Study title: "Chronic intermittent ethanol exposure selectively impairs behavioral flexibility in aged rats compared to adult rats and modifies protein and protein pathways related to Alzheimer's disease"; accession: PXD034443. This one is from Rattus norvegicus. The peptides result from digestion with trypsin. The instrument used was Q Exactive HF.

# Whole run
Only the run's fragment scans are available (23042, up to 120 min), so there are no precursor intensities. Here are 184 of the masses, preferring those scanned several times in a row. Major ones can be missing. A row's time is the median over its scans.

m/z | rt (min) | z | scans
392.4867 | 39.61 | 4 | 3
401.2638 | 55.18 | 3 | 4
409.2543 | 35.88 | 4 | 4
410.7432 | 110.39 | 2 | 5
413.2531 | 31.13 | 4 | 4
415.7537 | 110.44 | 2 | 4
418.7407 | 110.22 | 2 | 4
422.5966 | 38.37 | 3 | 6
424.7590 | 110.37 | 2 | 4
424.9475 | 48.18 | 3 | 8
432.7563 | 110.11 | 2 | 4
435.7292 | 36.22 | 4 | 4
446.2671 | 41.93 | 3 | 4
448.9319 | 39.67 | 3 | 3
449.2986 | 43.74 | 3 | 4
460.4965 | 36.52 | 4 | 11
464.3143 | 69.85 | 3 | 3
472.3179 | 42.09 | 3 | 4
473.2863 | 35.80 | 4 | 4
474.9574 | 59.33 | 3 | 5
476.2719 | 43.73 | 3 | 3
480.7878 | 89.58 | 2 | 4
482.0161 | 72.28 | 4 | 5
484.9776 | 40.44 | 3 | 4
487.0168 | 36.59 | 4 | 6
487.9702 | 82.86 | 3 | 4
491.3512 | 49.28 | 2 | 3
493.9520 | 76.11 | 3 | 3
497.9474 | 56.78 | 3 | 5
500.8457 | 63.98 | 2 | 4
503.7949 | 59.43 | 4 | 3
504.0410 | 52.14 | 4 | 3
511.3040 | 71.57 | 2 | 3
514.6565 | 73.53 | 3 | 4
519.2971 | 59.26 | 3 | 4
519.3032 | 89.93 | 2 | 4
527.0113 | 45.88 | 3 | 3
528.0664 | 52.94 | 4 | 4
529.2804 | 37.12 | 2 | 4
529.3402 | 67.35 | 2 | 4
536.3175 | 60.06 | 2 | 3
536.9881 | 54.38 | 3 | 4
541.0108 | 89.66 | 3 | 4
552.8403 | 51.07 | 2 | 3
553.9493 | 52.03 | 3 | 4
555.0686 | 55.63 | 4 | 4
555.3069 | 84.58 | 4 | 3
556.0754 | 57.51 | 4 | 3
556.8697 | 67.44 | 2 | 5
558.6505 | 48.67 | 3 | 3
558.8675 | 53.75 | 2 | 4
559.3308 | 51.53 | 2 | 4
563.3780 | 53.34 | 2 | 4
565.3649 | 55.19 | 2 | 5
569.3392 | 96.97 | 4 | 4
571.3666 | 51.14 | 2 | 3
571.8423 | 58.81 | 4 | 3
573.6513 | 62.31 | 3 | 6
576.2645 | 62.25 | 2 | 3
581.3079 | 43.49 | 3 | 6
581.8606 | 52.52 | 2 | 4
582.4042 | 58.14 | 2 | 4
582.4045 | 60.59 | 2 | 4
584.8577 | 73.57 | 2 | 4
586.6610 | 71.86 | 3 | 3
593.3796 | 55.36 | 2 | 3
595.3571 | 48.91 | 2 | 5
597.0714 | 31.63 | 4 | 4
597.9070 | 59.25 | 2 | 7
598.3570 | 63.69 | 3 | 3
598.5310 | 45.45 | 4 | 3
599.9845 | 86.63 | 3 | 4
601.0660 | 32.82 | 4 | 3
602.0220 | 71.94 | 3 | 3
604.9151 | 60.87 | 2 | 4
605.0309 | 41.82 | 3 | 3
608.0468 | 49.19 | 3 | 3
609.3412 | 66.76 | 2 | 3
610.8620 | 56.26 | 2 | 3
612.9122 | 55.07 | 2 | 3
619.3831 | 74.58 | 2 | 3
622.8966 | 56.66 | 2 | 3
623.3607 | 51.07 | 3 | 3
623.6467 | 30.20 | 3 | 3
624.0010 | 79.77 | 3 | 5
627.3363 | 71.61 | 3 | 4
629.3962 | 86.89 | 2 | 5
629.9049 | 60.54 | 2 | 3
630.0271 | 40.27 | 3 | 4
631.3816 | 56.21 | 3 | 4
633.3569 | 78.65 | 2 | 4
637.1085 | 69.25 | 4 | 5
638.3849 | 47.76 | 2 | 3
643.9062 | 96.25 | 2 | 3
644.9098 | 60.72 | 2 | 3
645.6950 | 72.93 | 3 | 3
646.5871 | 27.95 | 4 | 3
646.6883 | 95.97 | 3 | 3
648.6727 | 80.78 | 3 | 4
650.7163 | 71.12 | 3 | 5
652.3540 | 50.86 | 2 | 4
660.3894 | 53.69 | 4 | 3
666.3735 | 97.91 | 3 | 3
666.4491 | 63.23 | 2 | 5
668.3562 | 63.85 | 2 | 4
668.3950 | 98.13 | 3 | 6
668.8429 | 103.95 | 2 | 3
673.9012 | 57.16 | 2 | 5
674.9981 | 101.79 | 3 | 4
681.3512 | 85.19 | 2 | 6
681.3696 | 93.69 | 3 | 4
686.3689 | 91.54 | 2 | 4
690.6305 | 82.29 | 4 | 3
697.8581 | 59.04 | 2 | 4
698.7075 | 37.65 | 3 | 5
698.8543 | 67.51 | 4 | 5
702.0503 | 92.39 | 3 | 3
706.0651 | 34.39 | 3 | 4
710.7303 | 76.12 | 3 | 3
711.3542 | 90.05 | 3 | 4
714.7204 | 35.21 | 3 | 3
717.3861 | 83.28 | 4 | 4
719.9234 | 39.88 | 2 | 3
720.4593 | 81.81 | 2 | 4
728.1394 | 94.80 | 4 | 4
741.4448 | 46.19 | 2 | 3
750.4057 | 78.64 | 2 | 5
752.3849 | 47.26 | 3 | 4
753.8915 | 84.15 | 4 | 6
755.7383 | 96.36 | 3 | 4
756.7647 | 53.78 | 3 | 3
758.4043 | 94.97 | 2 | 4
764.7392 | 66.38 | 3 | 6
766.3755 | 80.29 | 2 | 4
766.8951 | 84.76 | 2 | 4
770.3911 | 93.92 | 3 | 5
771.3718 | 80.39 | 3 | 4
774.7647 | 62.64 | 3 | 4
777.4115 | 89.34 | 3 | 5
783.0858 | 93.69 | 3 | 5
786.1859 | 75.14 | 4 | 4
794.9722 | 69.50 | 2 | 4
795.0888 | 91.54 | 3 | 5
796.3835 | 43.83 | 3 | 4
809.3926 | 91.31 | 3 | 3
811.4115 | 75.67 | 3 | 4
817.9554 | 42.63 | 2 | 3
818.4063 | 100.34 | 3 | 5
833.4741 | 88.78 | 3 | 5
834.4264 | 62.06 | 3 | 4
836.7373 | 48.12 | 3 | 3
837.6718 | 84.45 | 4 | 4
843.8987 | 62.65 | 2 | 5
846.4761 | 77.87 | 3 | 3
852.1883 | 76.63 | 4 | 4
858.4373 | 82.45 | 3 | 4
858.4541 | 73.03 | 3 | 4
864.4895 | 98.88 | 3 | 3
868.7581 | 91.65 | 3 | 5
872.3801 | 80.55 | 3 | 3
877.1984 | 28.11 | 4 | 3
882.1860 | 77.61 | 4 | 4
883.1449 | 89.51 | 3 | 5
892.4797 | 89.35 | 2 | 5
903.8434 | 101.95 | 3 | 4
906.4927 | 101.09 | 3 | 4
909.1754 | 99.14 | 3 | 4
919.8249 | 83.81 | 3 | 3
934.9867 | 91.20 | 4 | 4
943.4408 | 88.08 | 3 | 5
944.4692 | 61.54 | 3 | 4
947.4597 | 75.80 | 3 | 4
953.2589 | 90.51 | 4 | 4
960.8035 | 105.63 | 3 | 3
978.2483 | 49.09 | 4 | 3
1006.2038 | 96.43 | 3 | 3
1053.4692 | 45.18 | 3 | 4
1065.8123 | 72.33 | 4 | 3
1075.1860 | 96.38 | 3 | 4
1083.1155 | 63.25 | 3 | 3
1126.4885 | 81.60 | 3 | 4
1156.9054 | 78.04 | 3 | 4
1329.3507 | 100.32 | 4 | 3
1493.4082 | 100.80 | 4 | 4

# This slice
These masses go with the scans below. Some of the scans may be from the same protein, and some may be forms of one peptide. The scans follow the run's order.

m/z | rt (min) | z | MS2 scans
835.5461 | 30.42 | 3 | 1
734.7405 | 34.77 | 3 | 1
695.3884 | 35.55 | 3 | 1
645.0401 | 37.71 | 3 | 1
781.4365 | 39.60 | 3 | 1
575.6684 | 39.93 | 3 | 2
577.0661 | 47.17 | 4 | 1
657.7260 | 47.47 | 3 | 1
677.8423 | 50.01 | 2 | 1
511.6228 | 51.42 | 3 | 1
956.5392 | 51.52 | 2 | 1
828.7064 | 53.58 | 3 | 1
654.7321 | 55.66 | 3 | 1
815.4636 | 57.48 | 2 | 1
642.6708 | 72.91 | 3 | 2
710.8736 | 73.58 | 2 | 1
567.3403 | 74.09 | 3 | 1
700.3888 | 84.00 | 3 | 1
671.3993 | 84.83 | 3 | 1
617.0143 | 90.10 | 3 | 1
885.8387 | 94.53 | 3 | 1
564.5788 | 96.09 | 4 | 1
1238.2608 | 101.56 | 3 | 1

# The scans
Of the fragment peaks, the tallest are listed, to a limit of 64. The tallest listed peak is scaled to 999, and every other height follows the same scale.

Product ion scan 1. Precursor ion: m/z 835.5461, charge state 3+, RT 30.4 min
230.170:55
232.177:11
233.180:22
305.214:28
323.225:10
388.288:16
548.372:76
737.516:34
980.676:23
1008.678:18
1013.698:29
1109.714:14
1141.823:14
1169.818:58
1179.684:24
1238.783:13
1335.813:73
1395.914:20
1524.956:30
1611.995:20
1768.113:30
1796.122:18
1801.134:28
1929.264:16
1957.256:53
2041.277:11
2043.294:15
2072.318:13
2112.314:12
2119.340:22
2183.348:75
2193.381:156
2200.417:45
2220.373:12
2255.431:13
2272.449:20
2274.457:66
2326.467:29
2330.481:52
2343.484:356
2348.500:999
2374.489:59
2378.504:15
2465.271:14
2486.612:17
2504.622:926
Ions assigned:
tag ion: 305.21
y2: 548.37
b1: 737.52
y3: 980.68
y4: 1109.71
a2: 1141.82
b2: 1169.82
y6: 1335.81
b4: 1395.91
b5: 1524.96
y7: 1768.11
a6: 1929.26
b6: 1957.26
precursor: 2504.62
Possible identities:
1. (tmtpro)-K(tmtpro)K(tmtpro)PEEK(tmtpro)PK(tmtpro) - 0.90
From: Neurofilament heavy polypeptide (Nefh, P16884)

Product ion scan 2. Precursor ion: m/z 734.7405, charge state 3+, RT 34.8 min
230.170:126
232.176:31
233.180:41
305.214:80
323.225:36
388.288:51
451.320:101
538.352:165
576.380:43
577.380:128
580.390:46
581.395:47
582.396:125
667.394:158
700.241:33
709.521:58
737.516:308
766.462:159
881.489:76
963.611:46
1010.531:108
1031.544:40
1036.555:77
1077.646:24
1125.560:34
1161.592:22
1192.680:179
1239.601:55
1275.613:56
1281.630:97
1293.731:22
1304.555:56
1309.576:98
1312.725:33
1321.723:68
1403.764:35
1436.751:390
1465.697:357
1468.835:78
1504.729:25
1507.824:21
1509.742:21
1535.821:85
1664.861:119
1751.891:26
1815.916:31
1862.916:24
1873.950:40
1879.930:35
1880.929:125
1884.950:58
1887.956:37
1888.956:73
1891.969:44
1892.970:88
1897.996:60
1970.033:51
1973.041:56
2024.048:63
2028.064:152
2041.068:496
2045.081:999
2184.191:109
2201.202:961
Ions assigned:
tag ion: 305.21
y1: 451.32
y2: 538.35
y3: 667.39
internal-PENDED: 700.24
a1: 709.52
b1: 737.52
y4: 766.46
y5: 881.49
b3: 963.61
y6: 1010.53
b4: 1077.65
y7: 1125.56
b5: 1192.68
y8: 1239.60
a6: 1293.73
b6: 1321.72
b7: 1436.75
y10: 1465.70
a8: 1507.82
b8: 1535.82
b9: 1664.86
b10: 1751.89
Possible identities:
1. (tmtpro)-K(tmtpro)PENDEDVESK(tmtpro) - 0.99
From: Zinc transporter ZIP6 (Slc39a6, Q4V887)

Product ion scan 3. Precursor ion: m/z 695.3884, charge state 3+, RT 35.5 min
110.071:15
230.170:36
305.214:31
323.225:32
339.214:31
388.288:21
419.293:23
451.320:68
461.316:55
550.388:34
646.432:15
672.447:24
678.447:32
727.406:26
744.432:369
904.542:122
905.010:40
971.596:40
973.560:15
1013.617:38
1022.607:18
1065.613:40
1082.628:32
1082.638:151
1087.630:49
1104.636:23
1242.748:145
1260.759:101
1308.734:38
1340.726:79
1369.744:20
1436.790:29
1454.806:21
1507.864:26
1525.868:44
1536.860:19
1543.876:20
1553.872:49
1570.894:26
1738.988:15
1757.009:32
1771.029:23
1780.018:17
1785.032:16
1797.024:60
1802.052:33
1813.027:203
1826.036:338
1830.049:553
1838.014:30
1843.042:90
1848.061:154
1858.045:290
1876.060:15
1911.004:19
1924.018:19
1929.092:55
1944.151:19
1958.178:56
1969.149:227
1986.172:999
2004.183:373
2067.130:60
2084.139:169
Ions assigned:
tag ion: 305.21
y1: 451.32
b1: 461.32
y2: 550.39
y3: 678.45
b4-NH3: 727.41
b4: 744.43
y5: 904.54
y6-H3PO4: 973.56
b6: 1013.62
b7-H3PO4: 1082.64
y8-H3PO4: 1242.75
b9-H3PO4: 1308.73
y8: 1340.73
b10-H3PO4: 1436.79
y11-H3PO4: 1525.87
precursor: 2084.14
Possible identities:
1. (tmtpro)-RPADIRS(ph)PEQVK(tmtpro) - 0.99
From: Neurofilament heavy polypeptide (Nefh, P16884)

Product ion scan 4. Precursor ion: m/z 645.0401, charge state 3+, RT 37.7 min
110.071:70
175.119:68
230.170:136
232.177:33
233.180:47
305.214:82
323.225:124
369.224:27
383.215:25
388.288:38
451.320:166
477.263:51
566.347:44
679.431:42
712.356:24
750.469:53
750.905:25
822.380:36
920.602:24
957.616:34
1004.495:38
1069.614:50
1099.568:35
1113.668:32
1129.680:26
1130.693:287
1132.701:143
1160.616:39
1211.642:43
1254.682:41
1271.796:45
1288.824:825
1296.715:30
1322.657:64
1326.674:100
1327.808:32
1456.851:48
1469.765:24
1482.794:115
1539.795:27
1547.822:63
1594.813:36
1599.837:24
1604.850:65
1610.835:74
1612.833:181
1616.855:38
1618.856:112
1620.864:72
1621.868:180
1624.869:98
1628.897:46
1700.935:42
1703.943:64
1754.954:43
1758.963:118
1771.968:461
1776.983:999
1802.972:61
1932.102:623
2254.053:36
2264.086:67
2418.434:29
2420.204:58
Ions assigned:
tag ion: 305.21
y1: 451.32
b2: 477.26
y2: 566.35
y3: 679.43
b5: 822.38
b6: 1254.68
y6: 1327.81
y7: 1456.85
b8: 1482.79
Possible identities:
1. (tmtpro)-GDESEK(tmtpro)LDK(tmtpro) - 0.90
From: Arf-GAP with coiled-coil, ANK repeat and PH domain-containing protein 2 (Acap2, Q5FVC7)

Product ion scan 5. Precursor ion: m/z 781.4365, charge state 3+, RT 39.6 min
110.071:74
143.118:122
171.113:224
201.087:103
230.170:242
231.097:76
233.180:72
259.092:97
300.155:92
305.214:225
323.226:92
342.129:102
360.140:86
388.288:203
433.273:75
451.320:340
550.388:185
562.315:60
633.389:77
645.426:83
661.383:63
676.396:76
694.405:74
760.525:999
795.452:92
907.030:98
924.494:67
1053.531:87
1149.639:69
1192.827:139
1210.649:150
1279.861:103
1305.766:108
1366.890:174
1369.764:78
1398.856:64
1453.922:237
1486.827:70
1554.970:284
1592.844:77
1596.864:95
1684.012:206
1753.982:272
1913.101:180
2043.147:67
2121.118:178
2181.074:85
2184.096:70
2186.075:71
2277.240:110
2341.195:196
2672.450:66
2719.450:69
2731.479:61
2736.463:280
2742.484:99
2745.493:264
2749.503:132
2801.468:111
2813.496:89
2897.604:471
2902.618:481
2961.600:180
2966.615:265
Ions assigned:
a2: 143.12
b2: 171.11
b3: 300.16
tag ion: 305.21
internal-EET-H2O: 342.13
internal-EET: 360.14
y1: 451.32
y2: 550.39
internal-SSSK(tmtpro): 694.41
y4: 760.53
y11++: 907.03
y5: 1192.83
y6: 1279.86
y7: 1366.89
y8: 1453.92
y9: 1554.97
y10: 1684.01
y13: 2043.15
Possible identities:
1. VAEETEETSSSK(tmtpro)PLVK(tmtpro) - 0.99
From: Craniofacial development protein 1 (Cfdp1, Q75UQ2)

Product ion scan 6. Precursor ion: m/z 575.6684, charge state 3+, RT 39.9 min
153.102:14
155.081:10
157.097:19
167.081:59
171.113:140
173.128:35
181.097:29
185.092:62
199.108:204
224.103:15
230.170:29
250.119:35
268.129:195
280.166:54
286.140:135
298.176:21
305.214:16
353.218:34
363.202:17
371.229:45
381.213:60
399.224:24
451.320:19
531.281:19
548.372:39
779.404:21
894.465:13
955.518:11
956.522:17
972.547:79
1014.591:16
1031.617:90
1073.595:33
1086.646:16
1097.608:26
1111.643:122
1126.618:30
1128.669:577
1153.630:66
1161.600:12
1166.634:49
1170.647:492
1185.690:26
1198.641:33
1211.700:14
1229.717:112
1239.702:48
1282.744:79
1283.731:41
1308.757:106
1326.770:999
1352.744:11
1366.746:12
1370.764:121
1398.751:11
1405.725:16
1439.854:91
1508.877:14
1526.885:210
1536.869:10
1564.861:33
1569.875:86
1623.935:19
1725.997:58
Ions assigned:
internal-PS-CO: 157.10
internal-PS-H2O: 167.08
a2: 171.11
b2-H2O: 181.10
internal-PS: 185.09
b2: 199.11
b3-H2O: 268.13
internal-PSL-H2O: 280.17
b3: 286.14
internal-PSL: 298.18
tag ion: 305.21
a4: 371.23
b4-H2O: 381.21
b4: 399.22
y1: 451.32
y2: 548.37
y6-NH3: 1014.59
y6: 1031.62
y7-NH3: 1111.64
y7: 1128.67
y8-H2O: 1211.70
y8: 1229.72
y9-H2O: 1308.76
y9: 1326.77
y10: 1439.85
y11-H2O: 1508.88
y11: 1526.89
y12: 1623.94
Possible identities:
1. TPSLPTPPTREPK(tmtpro) - 0.99
From: Microtubule-associated protein tau (Mapt, P19332)

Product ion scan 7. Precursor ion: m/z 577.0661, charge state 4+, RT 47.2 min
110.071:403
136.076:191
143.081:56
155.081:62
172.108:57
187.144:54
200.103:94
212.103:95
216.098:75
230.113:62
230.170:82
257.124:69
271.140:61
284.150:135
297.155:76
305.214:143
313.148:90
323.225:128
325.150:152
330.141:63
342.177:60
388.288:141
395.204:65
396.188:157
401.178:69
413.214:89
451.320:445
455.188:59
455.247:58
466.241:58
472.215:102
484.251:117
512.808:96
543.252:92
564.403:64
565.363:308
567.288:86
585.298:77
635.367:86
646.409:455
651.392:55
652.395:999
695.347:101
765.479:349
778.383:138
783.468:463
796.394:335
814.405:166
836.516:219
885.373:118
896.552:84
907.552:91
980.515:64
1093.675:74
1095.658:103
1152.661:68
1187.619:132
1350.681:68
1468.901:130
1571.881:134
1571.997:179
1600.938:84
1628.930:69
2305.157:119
Ions assigned:
internal-AA: 143.08
a2: 172.11
b2: 200.10
internal-TQ-H2O: 212.10
internal-SQ: 216.10
internal-TQ: 230.11
internal-NAA: 257.12
b3: 271.14
tag ion: 305.21
b4-NH3: 325.15
internal-SQN: 330.14
b4: 342.18
b5-H2O: 395.20
b5-NH3: 396.19
internal-ASQN: 401.18
b5: 413.21
y1: 451.32
b6-H2O: 466.24
b6: 484.25
y2: 565.36
b7-H2O: 567.29
b7: 585.30
y3-NH3: 635.37
y3: 652.40
b8-H2O: 695.35
y4: 765.48
b9-H2O: 796.39
b9: 814.41
y5: 836.52
y6: 907.55
b11-H2O: 980.52
Possible identities:
1. QAAAAATQTIAASQNAAISNK(tmtpro) - 0.99
From: Talin 2 (Tln2, D3ZA84)

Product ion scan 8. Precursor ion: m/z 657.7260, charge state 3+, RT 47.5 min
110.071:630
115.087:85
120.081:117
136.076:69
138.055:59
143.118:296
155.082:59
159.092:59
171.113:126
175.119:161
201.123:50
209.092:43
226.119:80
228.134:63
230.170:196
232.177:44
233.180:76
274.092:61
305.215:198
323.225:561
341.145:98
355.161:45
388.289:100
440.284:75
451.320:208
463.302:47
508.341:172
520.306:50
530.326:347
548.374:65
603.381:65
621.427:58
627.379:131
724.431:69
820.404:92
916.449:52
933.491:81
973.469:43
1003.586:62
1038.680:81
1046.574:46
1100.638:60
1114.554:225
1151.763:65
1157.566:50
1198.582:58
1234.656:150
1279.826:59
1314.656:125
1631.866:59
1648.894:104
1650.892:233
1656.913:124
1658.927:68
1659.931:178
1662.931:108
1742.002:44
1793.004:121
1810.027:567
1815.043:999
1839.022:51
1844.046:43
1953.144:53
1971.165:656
Ions assigned:
imm F: 120.08
y1: 175.12
tag ion: 305.22
b3++: 463.30
y6: 820.40
y7: 933.49
b4: 1038.68
y8: 1046.57
b5: 1151.76
y10: 1234.66
b6: 1279.83
precursor: 1971.17
Possible identities:
1. (tmtpro)-K(tmtpro)STILQQQFNR - 0.90
From: Talin 2 (Tln2, D3ZA84)

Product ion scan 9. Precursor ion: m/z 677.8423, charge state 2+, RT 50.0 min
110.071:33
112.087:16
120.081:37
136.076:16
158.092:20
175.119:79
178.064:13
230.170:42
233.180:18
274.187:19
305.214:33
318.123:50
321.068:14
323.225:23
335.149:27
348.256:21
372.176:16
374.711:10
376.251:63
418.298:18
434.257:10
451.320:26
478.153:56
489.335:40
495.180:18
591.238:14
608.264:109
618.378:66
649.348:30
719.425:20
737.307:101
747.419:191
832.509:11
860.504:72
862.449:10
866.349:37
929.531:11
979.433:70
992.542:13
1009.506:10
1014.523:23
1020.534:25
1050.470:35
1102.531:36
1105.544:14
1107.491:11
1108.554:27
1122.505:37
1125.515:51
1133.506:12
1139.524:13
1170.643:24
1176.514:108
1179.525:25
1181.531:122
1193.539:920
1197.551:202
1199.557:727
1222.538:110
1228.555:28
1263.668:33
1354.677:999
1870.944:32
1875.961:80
Ions assigned:
imm R-NH3: 112.09
y1-NH3: 158.09
y1: 175.12
tag ion: 305.21
y2-NH3: 318.12
y2: 335.15
a1: 348.26
internal-LEE: 372.18
b1: 376.25
y3-NH3: 478.15
b2: 489.34
y3: 495.18
y4-NH3: 591.24
y4: 608.26
b3: 618.38
a4: 719.43
y5: 737.31
b4: 747.42
a5: 832.51
b5: 860.50
y6: 866.35
y7: 979.43
a6: 992.54
b6: 1020.53
precursor: 1354.68
Possible identities:
1. (tmtpro)-ALEELC(cam)C(cam)R - 0.99
From: P2X purinoceptor 7 (P2rx7, Q64663)

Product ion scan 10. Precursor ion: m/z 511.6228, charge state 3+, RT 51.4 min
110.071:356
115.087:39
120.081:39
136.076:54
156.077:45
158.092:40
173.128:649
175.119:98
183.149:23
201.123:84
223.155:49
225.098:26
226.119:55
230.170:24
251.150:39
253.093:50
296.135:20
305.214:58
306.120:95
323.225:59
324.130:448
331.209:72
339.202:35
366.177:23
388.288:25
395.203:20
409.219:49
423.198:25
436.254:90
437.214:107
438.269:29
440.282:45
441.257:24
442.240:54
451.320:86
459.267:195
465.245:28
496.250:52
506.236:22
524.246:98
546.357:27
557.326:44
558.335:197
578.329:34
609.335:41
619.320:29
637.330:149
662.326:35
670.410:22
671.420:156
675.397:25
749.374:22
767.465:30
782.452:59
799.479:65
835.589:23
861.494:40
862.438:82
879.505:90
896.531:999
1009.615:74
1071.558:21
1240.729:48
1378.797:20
Ions assigned:
imm H: 110.07
y1-NH3: 158.09
a2: 173.13
y1: 175.12
b2: 201.12
internal-HI-CO: 223.16
internal-DH-CO: 225.10
internal-PQ: 226.12
internal-HI: 251.15
internal-DH: 253.09
internal-ADH: 324.13
y3: 331.21
internal-IPQ: 339.20
internal-DHI: 366.18
internal-VADH: 423.20
internal-ADHI: 437.21
internal-PQLV: 438.27
y4-H2O: 441.26
y4-NH3: 442.24
y4: 459.27
a5: 496.25
b5-H2O: 506.24
b5: 524.25
y5: 558.34
a6: 609.34
b6-H2O: 619.32
b6: 637.33
y6: 671.42
y7-NH3: 782.45
y7: 799.48
b8: 862.44
y8-NH3: 879.51
y8: 896.53
y9: 1009.62
Possible identities:
1. TVADHIPQLVQGVR - 0.99
From: Talin 2 (Tln2, D3ZA84)

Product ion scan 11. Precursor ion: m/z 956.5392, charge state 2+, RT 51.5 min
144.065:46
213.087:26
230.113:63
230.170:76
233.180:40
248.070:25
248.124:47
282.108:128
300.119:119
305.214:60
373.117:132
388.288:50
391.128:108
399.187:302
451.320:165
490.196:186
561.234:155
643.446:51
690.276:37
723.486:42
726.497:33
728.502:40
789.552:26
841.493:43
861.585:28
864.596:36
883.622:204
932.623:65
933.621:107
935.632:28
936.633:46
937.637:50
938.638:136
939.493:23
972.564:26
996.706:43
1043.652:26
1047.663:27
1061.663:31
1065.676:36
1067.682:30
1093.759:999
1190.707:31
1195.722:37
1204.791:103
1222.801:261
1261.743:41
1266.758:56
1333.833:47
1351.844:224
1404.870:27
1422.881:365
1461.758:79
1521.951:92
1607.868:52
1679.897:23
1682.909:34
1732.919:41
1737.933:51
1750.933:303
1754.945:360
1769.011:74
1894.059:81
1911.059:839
Ions assigned:
b1: 144.07
b2-H2O: 213.09
internal-SC(cam): 248.07
tag ion: 305.21
b3-H2O: 373.12
b3: 391.13
y1: 451.32
b4: 490.20
b5: 561.23
internal-PIK(tmtpro): 643.45
b6: 690.28
y9++: 841.49
y2: 883.62
y3: 996.71
y4: 1093.76
y5-H2O: 1204.79
y5: 1222.80
y6-H2O: 1333.83
y6: 1351.84
y7-H2O: 1404.87
y7: 1422.88
b10: 1461.76
y8: 1521.95
y10: 1769.01
Possible identities:
1. (ac)-TSC(cam)VAEEPIK(tmtpro)K(tmtpro) - 0.99
From: Aspartoacylase (Aspa, Q9R1T5)

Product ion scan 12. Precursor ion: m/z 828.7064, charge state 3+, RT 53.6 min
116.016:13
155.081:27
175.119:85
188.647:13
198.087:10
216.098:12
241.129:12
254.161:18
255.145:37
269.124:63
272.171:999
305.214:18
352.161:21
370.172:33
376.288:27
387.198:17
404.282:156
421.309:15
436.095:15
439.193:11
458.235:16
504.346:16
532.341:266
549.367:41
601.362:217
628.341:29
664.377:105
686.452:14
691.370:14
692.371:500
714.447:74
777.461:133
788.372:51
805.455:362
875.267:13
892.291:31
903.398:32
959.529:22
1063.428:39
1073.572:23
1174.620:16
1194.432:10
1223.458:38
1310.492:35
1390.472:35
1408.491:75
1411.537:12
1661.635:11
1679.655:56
Ions assigned:
internal-PG: 155.08
y1: 175.12
internal-NT-H2O: 198.09
internal-NT: 216.10
y2-H2O: 254.16
y2-NH3: 255.15
internal-PGN: 269.12
y2: 272.17
tag ion: 305.21
y3-NH3: 370.17
a1: 376.29
y3: 387.20
b1: 404.28
internal-C(cam)C(cam)D: 436.10
y4: 458.24
a2: 504.35
b2: 532.34
y6: 628.34
a3: 664.38
b3: 692.37
a4: 777.46
y7: 788.37
b4: 805.46
y8: 903.40
b6: 959.53
y9: 1063.43
b7: 1073.57
b8: 1174.62
y10: 1223.46
y11: 1310.49
y12: 1411.54
y15-H2O: 1661.64
y15: 1679.66
Possible identities:
1. (tmtpro)-VQC(cam)IPGNTSC(cam)C(cam)DC(cam)GLADPR - 0.99
From: Arf-GAP with coiled-coil, ANK repeat and PH domain-containing protein 2 (Acap2, Q5FVC7)

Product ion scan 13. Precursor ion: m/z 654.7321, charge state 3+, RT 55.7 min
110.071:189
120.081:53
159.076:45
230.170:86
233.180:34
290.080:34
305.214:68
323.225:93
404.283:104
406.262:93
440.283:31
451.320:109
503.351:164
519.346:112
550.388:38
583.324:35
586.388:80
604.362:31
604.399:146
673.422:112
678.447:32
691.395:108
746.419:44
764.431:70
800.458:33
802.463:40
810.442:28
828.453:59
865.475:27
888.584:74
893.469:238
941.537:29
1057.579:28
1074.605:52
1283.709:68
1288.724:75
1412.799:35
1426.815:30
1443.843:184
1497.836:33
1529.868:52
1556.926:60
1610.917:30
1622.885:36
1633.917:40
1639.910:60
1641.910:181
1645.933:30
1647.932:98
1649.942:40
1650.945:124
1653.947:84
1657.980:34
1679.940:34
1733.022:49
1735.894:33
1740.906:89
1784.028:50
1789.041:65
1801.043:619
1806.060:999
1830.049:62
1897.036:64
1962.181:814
Ions assigned:
tag ion: 305.21
b1: 406.26
y1: 451.32
b2: 519.35
y2: 550.39
b4: 673.42
y3: 678.45
y5: 888.58
b7-NH3: 1057.58
b7: 1074.61
b10: 1412.80
y10-NH3: 1426.82
y10: 1443.84
y11: 1556.93
precursor: 1962.18
Possible identities:
1. (tmtpro)-TLPGMNRPIQVK(tmtpro) - 0.90
From: CUGBP Elav-like family member 3 (Celf3, A0A8I6AGJ7)

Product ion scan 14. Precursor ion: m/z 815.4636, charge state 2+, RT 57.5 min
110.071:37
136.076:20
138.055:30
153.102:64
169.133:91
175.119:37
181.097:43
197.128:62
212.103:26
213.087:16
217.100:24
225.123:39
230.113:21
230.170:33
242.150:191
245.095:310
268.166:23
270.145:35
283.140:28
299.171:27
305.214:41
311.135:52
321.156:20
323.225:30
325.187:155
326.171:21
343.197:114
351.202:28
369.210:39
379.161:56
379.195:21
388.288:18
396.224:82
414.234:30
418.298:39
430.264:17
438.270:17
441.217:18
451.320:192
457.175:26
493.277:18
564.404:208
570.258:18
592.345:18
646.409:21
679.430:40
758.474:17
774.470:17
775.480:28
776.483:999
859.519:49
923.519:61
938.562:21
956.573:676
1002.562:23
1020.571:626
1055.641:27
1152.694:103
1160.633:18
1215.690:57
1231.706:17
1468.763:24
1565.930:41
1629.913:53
Ions assigned:
internal-PV-CO: 169.13
internal-PV: 197.13
internal-QT-H2O: 212.10
internal-PD: 213.09
internal-PM(ox)-CO: 217.10
b2-NH3: 225.12
internal-QT: 230.11
b2: 242.15
internal-PM(ox): 245.10
internal-APV: 268.17
internal-TAP: 270.15
tag ion: 305.21
b3-H2O: 325.19
b3-NH3: 326.17
b3: 343.20
internal-TAPV: 369.21
b4-H2O: 396.22
b4: 414.23
internal-PVPM(ox): 441.22
y1: 451.32
internal-PM(ox)PD: 457.18
b5-H2O: 493.28
y2: 564.40
internal-PM(ox)PDL: 570.26
b6-H2O: 592.35
y3: 679.43
y4-H2O: 758.47
y4: 776.48
y5-CH4SO: 859.52
y5: 923.52
y6-CH4SO: 956.57
y6-H2O: 1002.56
y6: 1020.57
y7-CH4SO: 1055.64
y8-CH4SO: 1152.69
precursor: 1629.91
Possible identities:
1. LQTAPVPM(ox)PDLK(tmtpro) - 0.98
From: Microtubule-associated protein tau (Mapt, P19332)

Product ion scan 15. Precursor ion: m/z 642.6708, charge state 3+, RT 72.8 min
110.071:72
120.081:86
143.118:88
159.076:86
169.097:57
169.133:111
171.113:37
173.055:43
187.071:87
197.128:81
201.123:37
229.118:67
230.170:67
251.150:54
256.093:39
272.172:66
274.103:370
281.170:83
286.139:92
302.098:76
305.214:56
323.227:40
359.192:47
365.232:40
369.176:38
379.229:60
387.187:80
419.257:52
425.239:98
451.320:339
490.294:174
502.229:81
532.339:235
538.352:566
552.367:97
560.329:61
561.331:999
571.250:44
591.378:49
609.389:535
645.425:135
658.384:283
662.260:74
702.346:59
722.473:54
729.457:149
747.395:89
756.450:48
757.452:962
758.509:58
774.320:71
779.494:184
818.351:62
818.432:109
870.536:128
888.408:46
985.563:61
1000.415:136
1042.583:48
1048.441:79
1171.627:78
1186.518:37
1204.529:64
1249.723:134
Ions assigned:
imm F: 120.08
b2: 159.08
b3-H2O: 256.09
b3: 274.10
internal-GDL: 286.14
tag ion: 305.21
a4: 359.19
b4-H2O: 369.18
b4: 387.19
y1: 451.32
internal-PAFGE: 502.23
y2: 538.35
y3-H2O: 591.38
y3: 609.39
internal-PAFGEC(cam): 662.26
b7: 702.35
y4: 722.47
y5: 779.49
y13-NH3++: 818.43
b9: 888.41
b10: 1048.44
b12-H2O: 1186.52
b12: 1204.53
Possible identities:
1. TGDLPAFGEC(cam)VGIASK(tmtpro) - 0.99
From: Talin 2 (Tln2, D3ZA84)

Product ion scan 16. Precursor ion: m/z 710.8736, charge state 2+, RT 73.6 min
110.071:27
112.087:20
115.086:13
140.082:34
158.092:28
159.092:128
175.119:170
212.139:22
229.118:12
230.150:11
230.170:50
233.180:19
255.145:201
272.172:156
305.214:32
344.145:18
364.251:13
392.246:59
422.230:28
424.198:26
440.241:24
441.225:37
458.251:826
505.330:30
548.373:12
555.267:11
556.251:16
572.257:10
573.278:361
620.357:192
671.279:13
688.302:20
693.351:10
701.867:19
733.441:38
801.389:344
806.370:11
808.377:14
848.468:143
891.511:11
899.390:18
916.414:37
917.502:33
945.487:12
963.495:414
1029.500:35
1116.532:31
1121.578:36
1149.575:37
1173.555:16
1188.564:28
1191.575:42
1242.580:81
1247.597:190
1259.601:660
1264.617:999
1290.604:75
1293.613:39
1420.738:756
Ions assigned:
imm R-NH3: 112.09
y1-NH3: 158.09
imm W: 159.09
y1: 175.12
internal-LD: 229.12
y2-NH3: 255.15
y2: 272.17
tag ion: 305.21
internal-DLD: 344.15
a1: 364.25
b1: 392.25
y3-H2O: 440.24
y3-NH3: 441.23
y3: 458.25
b2: 505.33
y4-H2O: 555.27
y4-NH3: 556.25
y4: 573.28
b3: 620.36
y5-NH3: 671.28
y5: 688.30
precursor-H2O++: 701.87
b4: 733.44
y6: 801.39
b5: 848.47
y7-NH3: 899.39
y7: 916.41
b6-H2O: 945.49
b6: 963.50
y8: 1029.50
a7: 1121.58
b7: 1149.58
precursor: 1420.74
Possible identities:
1. (tmtpro)-SLDLDDWPR - 0.99
From: Arf-GAP with GTPase, ANK repeat and PH domain-containing protein 2 (Agap2, Q8CGU4)

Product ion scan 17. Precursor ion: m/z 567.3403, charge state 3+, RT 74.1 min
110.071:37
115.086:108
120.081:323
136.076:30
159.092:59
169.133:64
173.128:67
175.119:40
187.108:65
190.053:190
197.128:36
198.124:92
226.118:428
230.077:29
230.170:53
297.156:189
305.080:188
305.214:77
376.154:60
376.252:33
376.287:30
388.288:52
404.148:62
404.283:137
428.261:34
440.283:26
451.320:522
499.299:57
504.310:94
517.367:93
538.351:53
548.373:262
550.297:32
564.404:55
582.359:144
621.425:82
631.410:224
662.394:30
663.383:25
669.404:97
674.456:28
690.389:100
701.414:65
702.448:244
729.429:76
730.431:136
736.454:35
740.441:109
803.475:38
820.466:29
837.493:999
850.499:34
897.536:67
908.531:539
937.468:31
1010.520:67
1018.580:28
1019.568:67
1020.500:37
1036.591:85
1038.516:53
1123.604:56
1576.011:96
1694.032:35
Ions assigned:
imm F: 120.08
tag ion: 305.21
a1: 376.29
b1: 404.28
y1: 451.32
b2: 517.37
y2: 564.40
y3: 621.43
b3: 631.41
a4: 674.46
b4: 702.45
y4: 736.45
y5: 850.50
Possible identities:
1. (tmtpro)-VINAFNDGLK(tmtpro) as its M+1 isotope - 0.90
From: Hemoglobin subunit beta-1 (Hbb, P02091) (or a close relative)

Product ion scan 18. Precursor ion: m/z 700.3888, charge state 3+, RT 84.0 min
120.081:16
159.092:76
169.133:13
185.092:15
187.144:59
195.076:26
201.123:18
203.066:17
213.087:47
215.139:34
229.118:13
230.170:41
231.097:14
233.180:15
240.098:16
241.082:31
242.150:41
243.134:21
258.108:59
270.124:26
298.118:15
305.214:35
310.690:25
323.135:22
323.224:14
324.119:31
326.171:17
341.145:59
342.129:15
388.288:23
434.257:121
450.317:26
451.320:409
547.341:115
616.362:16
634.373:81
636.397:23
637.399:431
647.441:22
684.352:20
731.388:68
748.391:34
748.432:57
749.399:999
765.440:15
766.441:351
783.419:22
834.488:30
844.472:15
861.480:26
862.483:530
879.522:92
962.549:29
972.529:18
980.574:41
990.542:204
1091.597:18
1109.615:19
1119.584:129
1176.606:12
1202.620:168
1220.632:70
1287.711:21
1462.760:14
Ions assigned:
imm W: 159.09
internal-TI-CO: 187.14
internal-IS: 201.12
internal-SD: 203.07
internal-ET-H2O: 213.09
internal-TI: 215.14
internal-DL: 229.12
internal-ET: 231.10
internal-QE-H2O: 240.10
internal-LQ: 242.15
internal-IE: 243.13
internal-QE: 258.11
tag ion: 305.21
y2-NH3++: 310.69
b1: 434.26
y1: 451.32
b2: 547.34
b3-H2O: 616.36
b3: 634.37
y2: 637.40
b4-H2O: 731.39
y3-H2O: 748.43
b4: 749.40
y3: 766.44
a5: 834.49
b5-H2O: 844.47
b5: 862.48
y4: 879.52
a6: 962.55
b6-H2O: 972.53
y5: 980.57
b6: 990.54
y6-H2O: 1091.60
y6: 1109.62
b7: 1119.58
b8-H2O: 1202.62
b8: 1220.63
b10: 1462.76
Possible identities:
1. (tmtpro)-EISDLQETIEWK(tmtpro) - 0.99
From: LRR binding FLII interacting protein 1 (Lrrfip1, A0ABK0M8G1)

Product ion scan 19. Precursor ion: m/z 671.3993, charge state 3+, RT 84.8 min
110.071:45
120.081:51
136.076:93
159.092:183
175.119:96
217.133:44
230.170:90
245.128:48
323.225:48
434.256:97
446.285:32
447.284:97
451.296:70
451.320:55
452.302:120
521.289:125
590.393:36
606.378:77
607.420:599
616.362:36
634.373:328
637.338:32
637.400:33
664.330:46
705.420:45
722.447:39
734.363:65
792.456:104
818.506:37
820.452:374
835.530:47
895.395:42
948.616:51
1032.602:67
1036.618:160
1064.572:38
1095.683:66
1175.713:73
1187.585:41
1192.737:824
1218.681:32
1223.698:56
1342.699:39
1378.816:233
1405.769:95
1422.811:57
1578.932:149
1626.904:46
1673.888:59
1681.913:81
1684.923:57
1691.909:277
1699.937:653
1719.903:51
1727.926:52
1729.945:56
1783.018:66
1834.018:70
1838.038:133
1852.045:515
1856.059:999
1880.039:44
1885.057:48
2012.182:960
Ions assigned:
imm F: 120.08
imm W: 159.09
y1: 175.12
internal-PF-CO: 217.13
internal-PF: 245.13
b1: 434.26
b2: 521.29
y2-NH3: 590.39
a3: 606.38
y2: 607.42
b3-H2O: 616.36
b3: 634.37
y3-NH3: 705.42
y3: 722.45
a4: 792.46
y4-NH3: 818.51
b4: 820.45
y4: 835.53
y5: 948.62
b6: 1064.57
y6: 1095.68
y7-NH3: 1175.71
y7: 1192.74
y8: 1378.82
b9: 1405.77
y10: 1578.93
precursor: 2012.18
Possible identities:
1. (tmtpro)-ESLWPFLIDK(tmtpro)R - 0.99
From: Methionine adenosyltransferase 2 subunit beta (Mat2b, Q5U2R0)

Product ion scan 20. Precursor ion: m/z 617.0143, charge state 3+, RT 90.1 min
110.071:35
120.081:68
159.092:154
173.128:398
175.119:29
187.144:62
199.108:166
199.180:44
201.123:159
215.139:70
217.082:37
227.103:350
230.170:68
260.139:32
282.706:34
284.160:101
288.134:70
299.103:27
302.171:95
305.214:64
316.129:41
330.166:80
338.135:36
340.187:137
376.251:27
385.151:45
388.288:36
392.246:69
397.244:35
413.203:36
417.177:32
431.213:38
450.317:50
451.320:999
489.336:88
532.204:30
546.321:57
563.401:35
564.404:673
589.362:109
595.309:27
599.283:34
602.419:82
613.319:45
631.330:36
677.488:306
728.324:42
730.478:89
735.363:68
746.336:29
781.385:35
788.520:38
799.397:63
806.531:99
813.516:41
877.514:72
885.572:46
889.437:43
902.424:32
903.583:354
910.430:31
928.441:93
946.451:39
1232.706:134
Ions assigned:
imm W: 159.09
a2: 173.13
internal-LT-CO: 187.14
internal-EP-CO: 199.11
b2: 201.12
internal-LT: 215.14
internal-DT: 217.08
internal-EP: 227.10
internal-TW-CO: 260.14
y2++: 282.71
b3-H2O: 284.16
internal-TW: 288.13
b3: 302.17
tag ion: 305.21
internal-WE: 316.13
internal-TLD: 330.17
internal-PEL: 340.19
b4-H2O: 397.24
internal-TWE: 417.18
internal-TLDT: 431.21
y1: 451.32
internal-DTWE: 532.20
y2: 564.40
b6-H2O: 613.32
b6: 631.33
y3: 677.49
y4-H2O: 788.52
b7-H2O: 799.40
y4: 806.53
y5-H2O: 885.57
y5: 903.58
b8-H2O: 928.44
b8: 946.45
Possible identities:
1. SLTLDTWEPELLK(tmtpro) - 0.99
From: Arf-GAP with coiled-coil, ANK repeat and PH domain-containing protein 2 (Acap2, Q5FVC7)

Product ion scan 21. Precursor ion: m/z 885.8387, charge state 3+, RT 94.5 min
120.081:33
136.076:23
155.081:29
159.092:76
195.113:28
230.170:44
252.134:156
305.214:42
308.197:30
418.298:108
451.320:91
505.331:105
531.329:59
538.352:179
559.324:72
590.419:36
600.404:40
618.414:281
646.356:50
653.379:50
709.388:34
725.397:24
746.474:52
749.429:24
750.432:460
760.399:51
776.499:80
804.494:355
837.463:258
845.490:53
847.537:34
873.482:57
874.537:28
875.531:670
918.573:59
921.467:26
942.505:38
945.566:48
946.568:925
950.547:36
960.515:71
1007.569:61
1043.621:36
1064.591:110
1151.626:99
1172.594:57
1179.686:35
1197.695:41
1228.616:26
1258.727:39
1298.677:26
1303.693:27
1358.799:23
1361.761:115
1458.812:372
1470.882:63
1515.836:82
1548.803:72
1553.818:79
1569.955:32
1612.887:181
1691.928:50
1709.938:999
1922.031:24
Ions assigned:
internal-PG: 155.08
imm W: 159.09
internal-PP: 195.11
internal-PPG: 252.13
tag ion: 305.21
internal-PPL: 308.20
b1: 418.30
y1: 451.32
b2: 505.33
y2: 538.35
internal-PPGPPL: 559.32
a3: 590.42
b3-H2O: 600.40
b3: 618.41
y3: 653.38
y4: 750.43
a4: 776.50
b4: 804.49
y5: 837.46
a5: 847.54
b5: 875.53
a6: 918.57
b6: 946.57
y6: 950.55
y7: 1007.57
b7: 1043.62
y8: 1064.59
y9: 1151.63
b9-H2O: 1179.69
b9: 1197.70
y11: 1361.76
y12: 1458.81
y13: 1515.84
y14: 1612.89
y15-H2O: 1691.93
y15: 1709.94
Possible identities:
1. (tmtpro)-LSLWAAPPGPPLSGGLSPDSK(tmtpro) - 0.99
From: Arf-GAP with GTPase, ANK repeat and PH domain-containing protein 2 (Agap2, Q8CGU4)

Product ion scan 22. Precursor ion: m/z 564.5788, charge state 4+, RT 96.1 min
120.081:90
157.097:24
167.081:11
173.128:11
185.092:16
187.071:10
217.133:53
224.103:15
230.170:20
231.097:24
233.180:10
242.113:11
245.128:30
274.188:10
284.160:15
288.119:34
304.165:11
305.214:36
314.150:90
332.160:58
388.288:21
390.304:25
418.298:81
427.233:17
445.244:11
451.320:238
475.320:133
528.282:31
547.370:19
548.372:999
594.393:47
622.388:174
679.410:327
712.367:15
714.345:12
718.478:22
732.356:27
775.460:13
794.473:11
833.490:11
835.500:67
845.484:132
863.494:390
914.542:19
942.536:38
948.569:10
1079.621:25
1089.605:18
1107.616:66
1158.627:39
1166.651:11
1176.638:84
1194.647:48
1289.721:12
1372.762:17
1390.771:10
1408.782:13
Ions assigned:
imm F: 120.08
internal-PS-CO: 157.10
internal-PS-H2O: 167.08
internal-PS: 185.09
internal-EG: 187.07
internal-PF-CO: 217.13
internal-GPS-H2O: 224.10
internal-TE: 231.10
internal-GPS: 242.11
internal-PF: 245.13
internal-TEG: 288.12
tag ion: 305.21
internal-SPF-H2O: 314.15
internal-SPF: 332.16
a1: 390.30
b1: 418.30
internal-PFSL: 445.24
y1: 451.32
b2: 475.32
y2: 548.37
a3: 594.39
b3: 622.39
b4: 679.41
y4: 718.48
a6: 835.50
b6-H2O: 845.48
b6: 863.49
b7-H2O: 942.54
y6: 948.57
a8: 1079.62
b8-H2O: 1089.61
b8: 1107.62
a9: 1166.65
b9-H2O: 1176.64
b9: 1194.65
b10-H2O: 1289.72
b11-H2O: 1390.77
b11: 1408.78
Possible identities:
1. (tmtpro)-IGFGPSPFSLTEGLPK(tmtpro) - 0.99
From: Neurofilament heavy polypeptide (Nefh, P16884)

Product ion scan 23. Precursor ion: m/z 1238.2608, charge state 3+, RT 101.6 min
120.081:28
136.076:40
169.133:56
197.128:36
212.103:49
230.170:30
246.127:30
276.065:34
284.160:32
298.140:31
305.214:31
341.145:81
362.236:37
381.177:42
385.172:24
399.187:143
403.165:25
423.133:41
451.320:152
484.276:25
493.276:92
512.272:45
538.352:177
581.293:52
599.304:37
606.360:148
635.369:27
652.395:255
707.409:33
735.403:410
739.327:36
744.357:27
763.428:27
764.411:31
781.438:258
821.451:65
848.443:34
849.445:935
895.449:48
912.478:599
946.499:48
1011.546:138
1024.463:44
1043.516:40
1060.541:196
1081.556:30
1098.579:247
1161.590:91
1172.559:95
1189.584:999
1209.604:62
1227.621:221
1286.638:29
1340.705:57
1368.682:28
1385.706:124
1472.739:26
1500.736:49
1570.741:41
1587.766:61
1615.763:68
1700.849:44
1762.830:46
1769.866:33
Ions assigned:
imm F: 120.08
imm Y: 136.08
internal-PV-CO: 169.13
internal-PV: 197.13
internal-NP: 212.10
internal-DC(cam): 276.07
internal-PVS: 284.16
tag ion: 305.21
internal-ENP: 341.15
b1: 362.24
internal-PVSD: 399.19
internal-C(cam)IE: 403.17
internal-FDC(cam): 423.13
y1: 451.32
b2: 493.28
internal-PVSDL: 512.27
y2: 538.35
internal-PVSDLS: 599.30
b3: 606.36
y3-NH3: 635.37
y3: 652.40
a4: 707.41
b4: 735.40
y4-H2O: 763.43
y4-NH3: 764.41
y4: 781.44
a5: 821.45
b5: 849.45
y5-NH3: 895.45
y5: 912.48
b6: 946.50
y6: 1011.55
b7-NH3: 1043.52
b7: 1060.54
y7-NH3: 1081.56
y7: 1098.58
a8: 1161.59
b8-NH3: 1172.56
b8: 1189.58
y8-H2O: 1209.60
y8: 1227.62
b9: 1286.64
y9: 1340.71
b10-NH3: 1368.68
b10: 1385.71
b11: 1472.74
y10: 1500.74
b12-NH3: 1570.74
b12: 1587.77
y11: 1615.76
b13: 1700.85
y12: 1762.83
b14-H2O: 1769.87
Possible identities:
1. (tmtpro)-GMLENPNEPVSDLSYFDC(cam)IESVMENSK(tmtpro) - 0.99
From: Talin 2 (Tln2, D3ZA84)

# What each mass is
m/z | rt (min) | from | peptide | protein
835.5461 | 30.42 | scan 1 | (tmtpro)-K(tmtpro)K(tmtpro)PEEK(tmtpro)PK(tmtpro) | Nefh
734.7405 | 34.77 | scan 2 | (tmtpro)-K(tmtpro)PENDEDVESK(tmtpro) | Slc39a6
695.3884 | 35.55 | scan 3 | (tmtpro)-RPADIRS(ph)PEQVK(tmtpro) | Nefh
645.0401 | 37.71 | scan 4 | (tmtpro)-GDESEK(tmtpro)LDK(tmtpro) | Acap2
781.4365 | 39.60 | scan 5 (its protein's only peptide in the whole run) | VAEETEETSSSK(tmtpro)PLVK(tmtpro) | Cfdp1 (rests on one peptide)
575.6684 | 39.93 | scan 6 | TPSLPTPPTREPK(tmtpro) | Mapt
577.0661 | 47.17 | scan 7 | QAAAAATQTIAASQNAAISNK(tmtpro) | Tln2
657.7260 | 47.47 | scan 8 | (tmtpro)-K(tmtpro)STILQQQFNR | Tln2
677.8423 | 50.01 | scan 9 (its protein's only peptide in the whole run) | (tmtpro)-ALEELC(cam)C(cam)R | P2rx7 (rests on one peptide)
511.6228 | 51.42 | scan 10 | TVADHIPQLVQGVR | Tln2
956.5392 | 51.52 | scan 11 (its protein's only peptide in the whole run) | (ac)-TSC(cam)VAEEPIK(tmtpro)K(tmtpro) | Aspa (rests on one peptide)
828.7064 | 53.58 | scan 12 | (tmtpro)-VQC(cam)IPGNTSC(cam)C(cam)DC(cam)GLADPR | Acap2
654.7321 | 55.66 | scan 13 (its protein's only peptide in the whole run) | (tmtpro)-TLPGMNRPIQVK(tmtpro) | Celf3 (rests on one peptide)
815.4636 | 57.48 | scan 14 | LQTAPVPM(ox)PDLK(tmtpro) | Mapt
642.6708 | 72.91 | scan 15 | TGDLPAFGEC(cam)VGIASK(tmtpro) | Tln2
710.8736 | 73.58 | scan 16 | (tmtpro)-SLDLDDWPR | Agap2
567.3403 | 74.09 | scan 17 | (tmtpro)-VINAFNDGLK(tmtpro) as its M+1 isotope | Hbb (or a close relative)
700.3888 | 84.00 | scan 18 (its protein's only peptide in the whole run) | (tmtpro)-EISDLQETIEWK(tmtpro) | Lrrfip1 (rests on one peptide)
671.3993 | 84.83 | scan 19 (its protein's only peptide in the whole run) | (tmtpro)-ESLWPFLIDK(tmtpro)R | Mat2b (rests on one peptide)
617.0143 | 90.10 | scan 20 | SLTLDTWEPELLK(tmtpro) | Acap2
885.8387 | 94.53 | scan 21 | (tmtpro)-LSLWAAPPGPPLSGGLSPDSK(tmtpro) | Agap2
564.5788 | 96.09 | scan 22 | (tmtpro)-IGFGPSPFSLTEGLPK(tmtpro) | Nefh
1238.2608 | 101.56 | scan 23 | (tmtpro)-GMLENPNEPVSDLSYFDC(cam)IESVMENSK(tmtpro) | Tln2

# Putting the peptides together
- Scans 1, 3 and 22: 3 peptides of Neurofilament heavy polypeptide (Nefh, P16884). These scans cover residues 409-424, 840-851 and 1014-1021 of its 1072 residues.
- Scans 4, 12 and 20: 3 peptides of Arf-GAP with coiled-coil, ANK repeat and PH domain-containing protein 2 (Acap2, Q5FVC7). These scans cover residues 368-376, 405-423 and 453-465 of its 770 residues.
- Scans 6 and 14: 2 peptides of Microtubule-associated protein tau (Mapt, P19332). These scans cover residues 523-535 and 554-565 of its 752 residues.
- Scans 7, 8, 10, 15 and 23: 5 peptides of Talin 2 (Tln2, D3ZA84). These scans cover residues 433-443, 928-948, 962-975, 1379-1405 and 1420-1435 of its 2559 residues.
- Scans 16 and 21: 2 peptides of Arf-GAP with GTPase, ANK repeat and PH domain-containing protein 2 (Agap2, Q8CGU4). These scans cover residues 112-132 and 979-987 of its 1186 residues.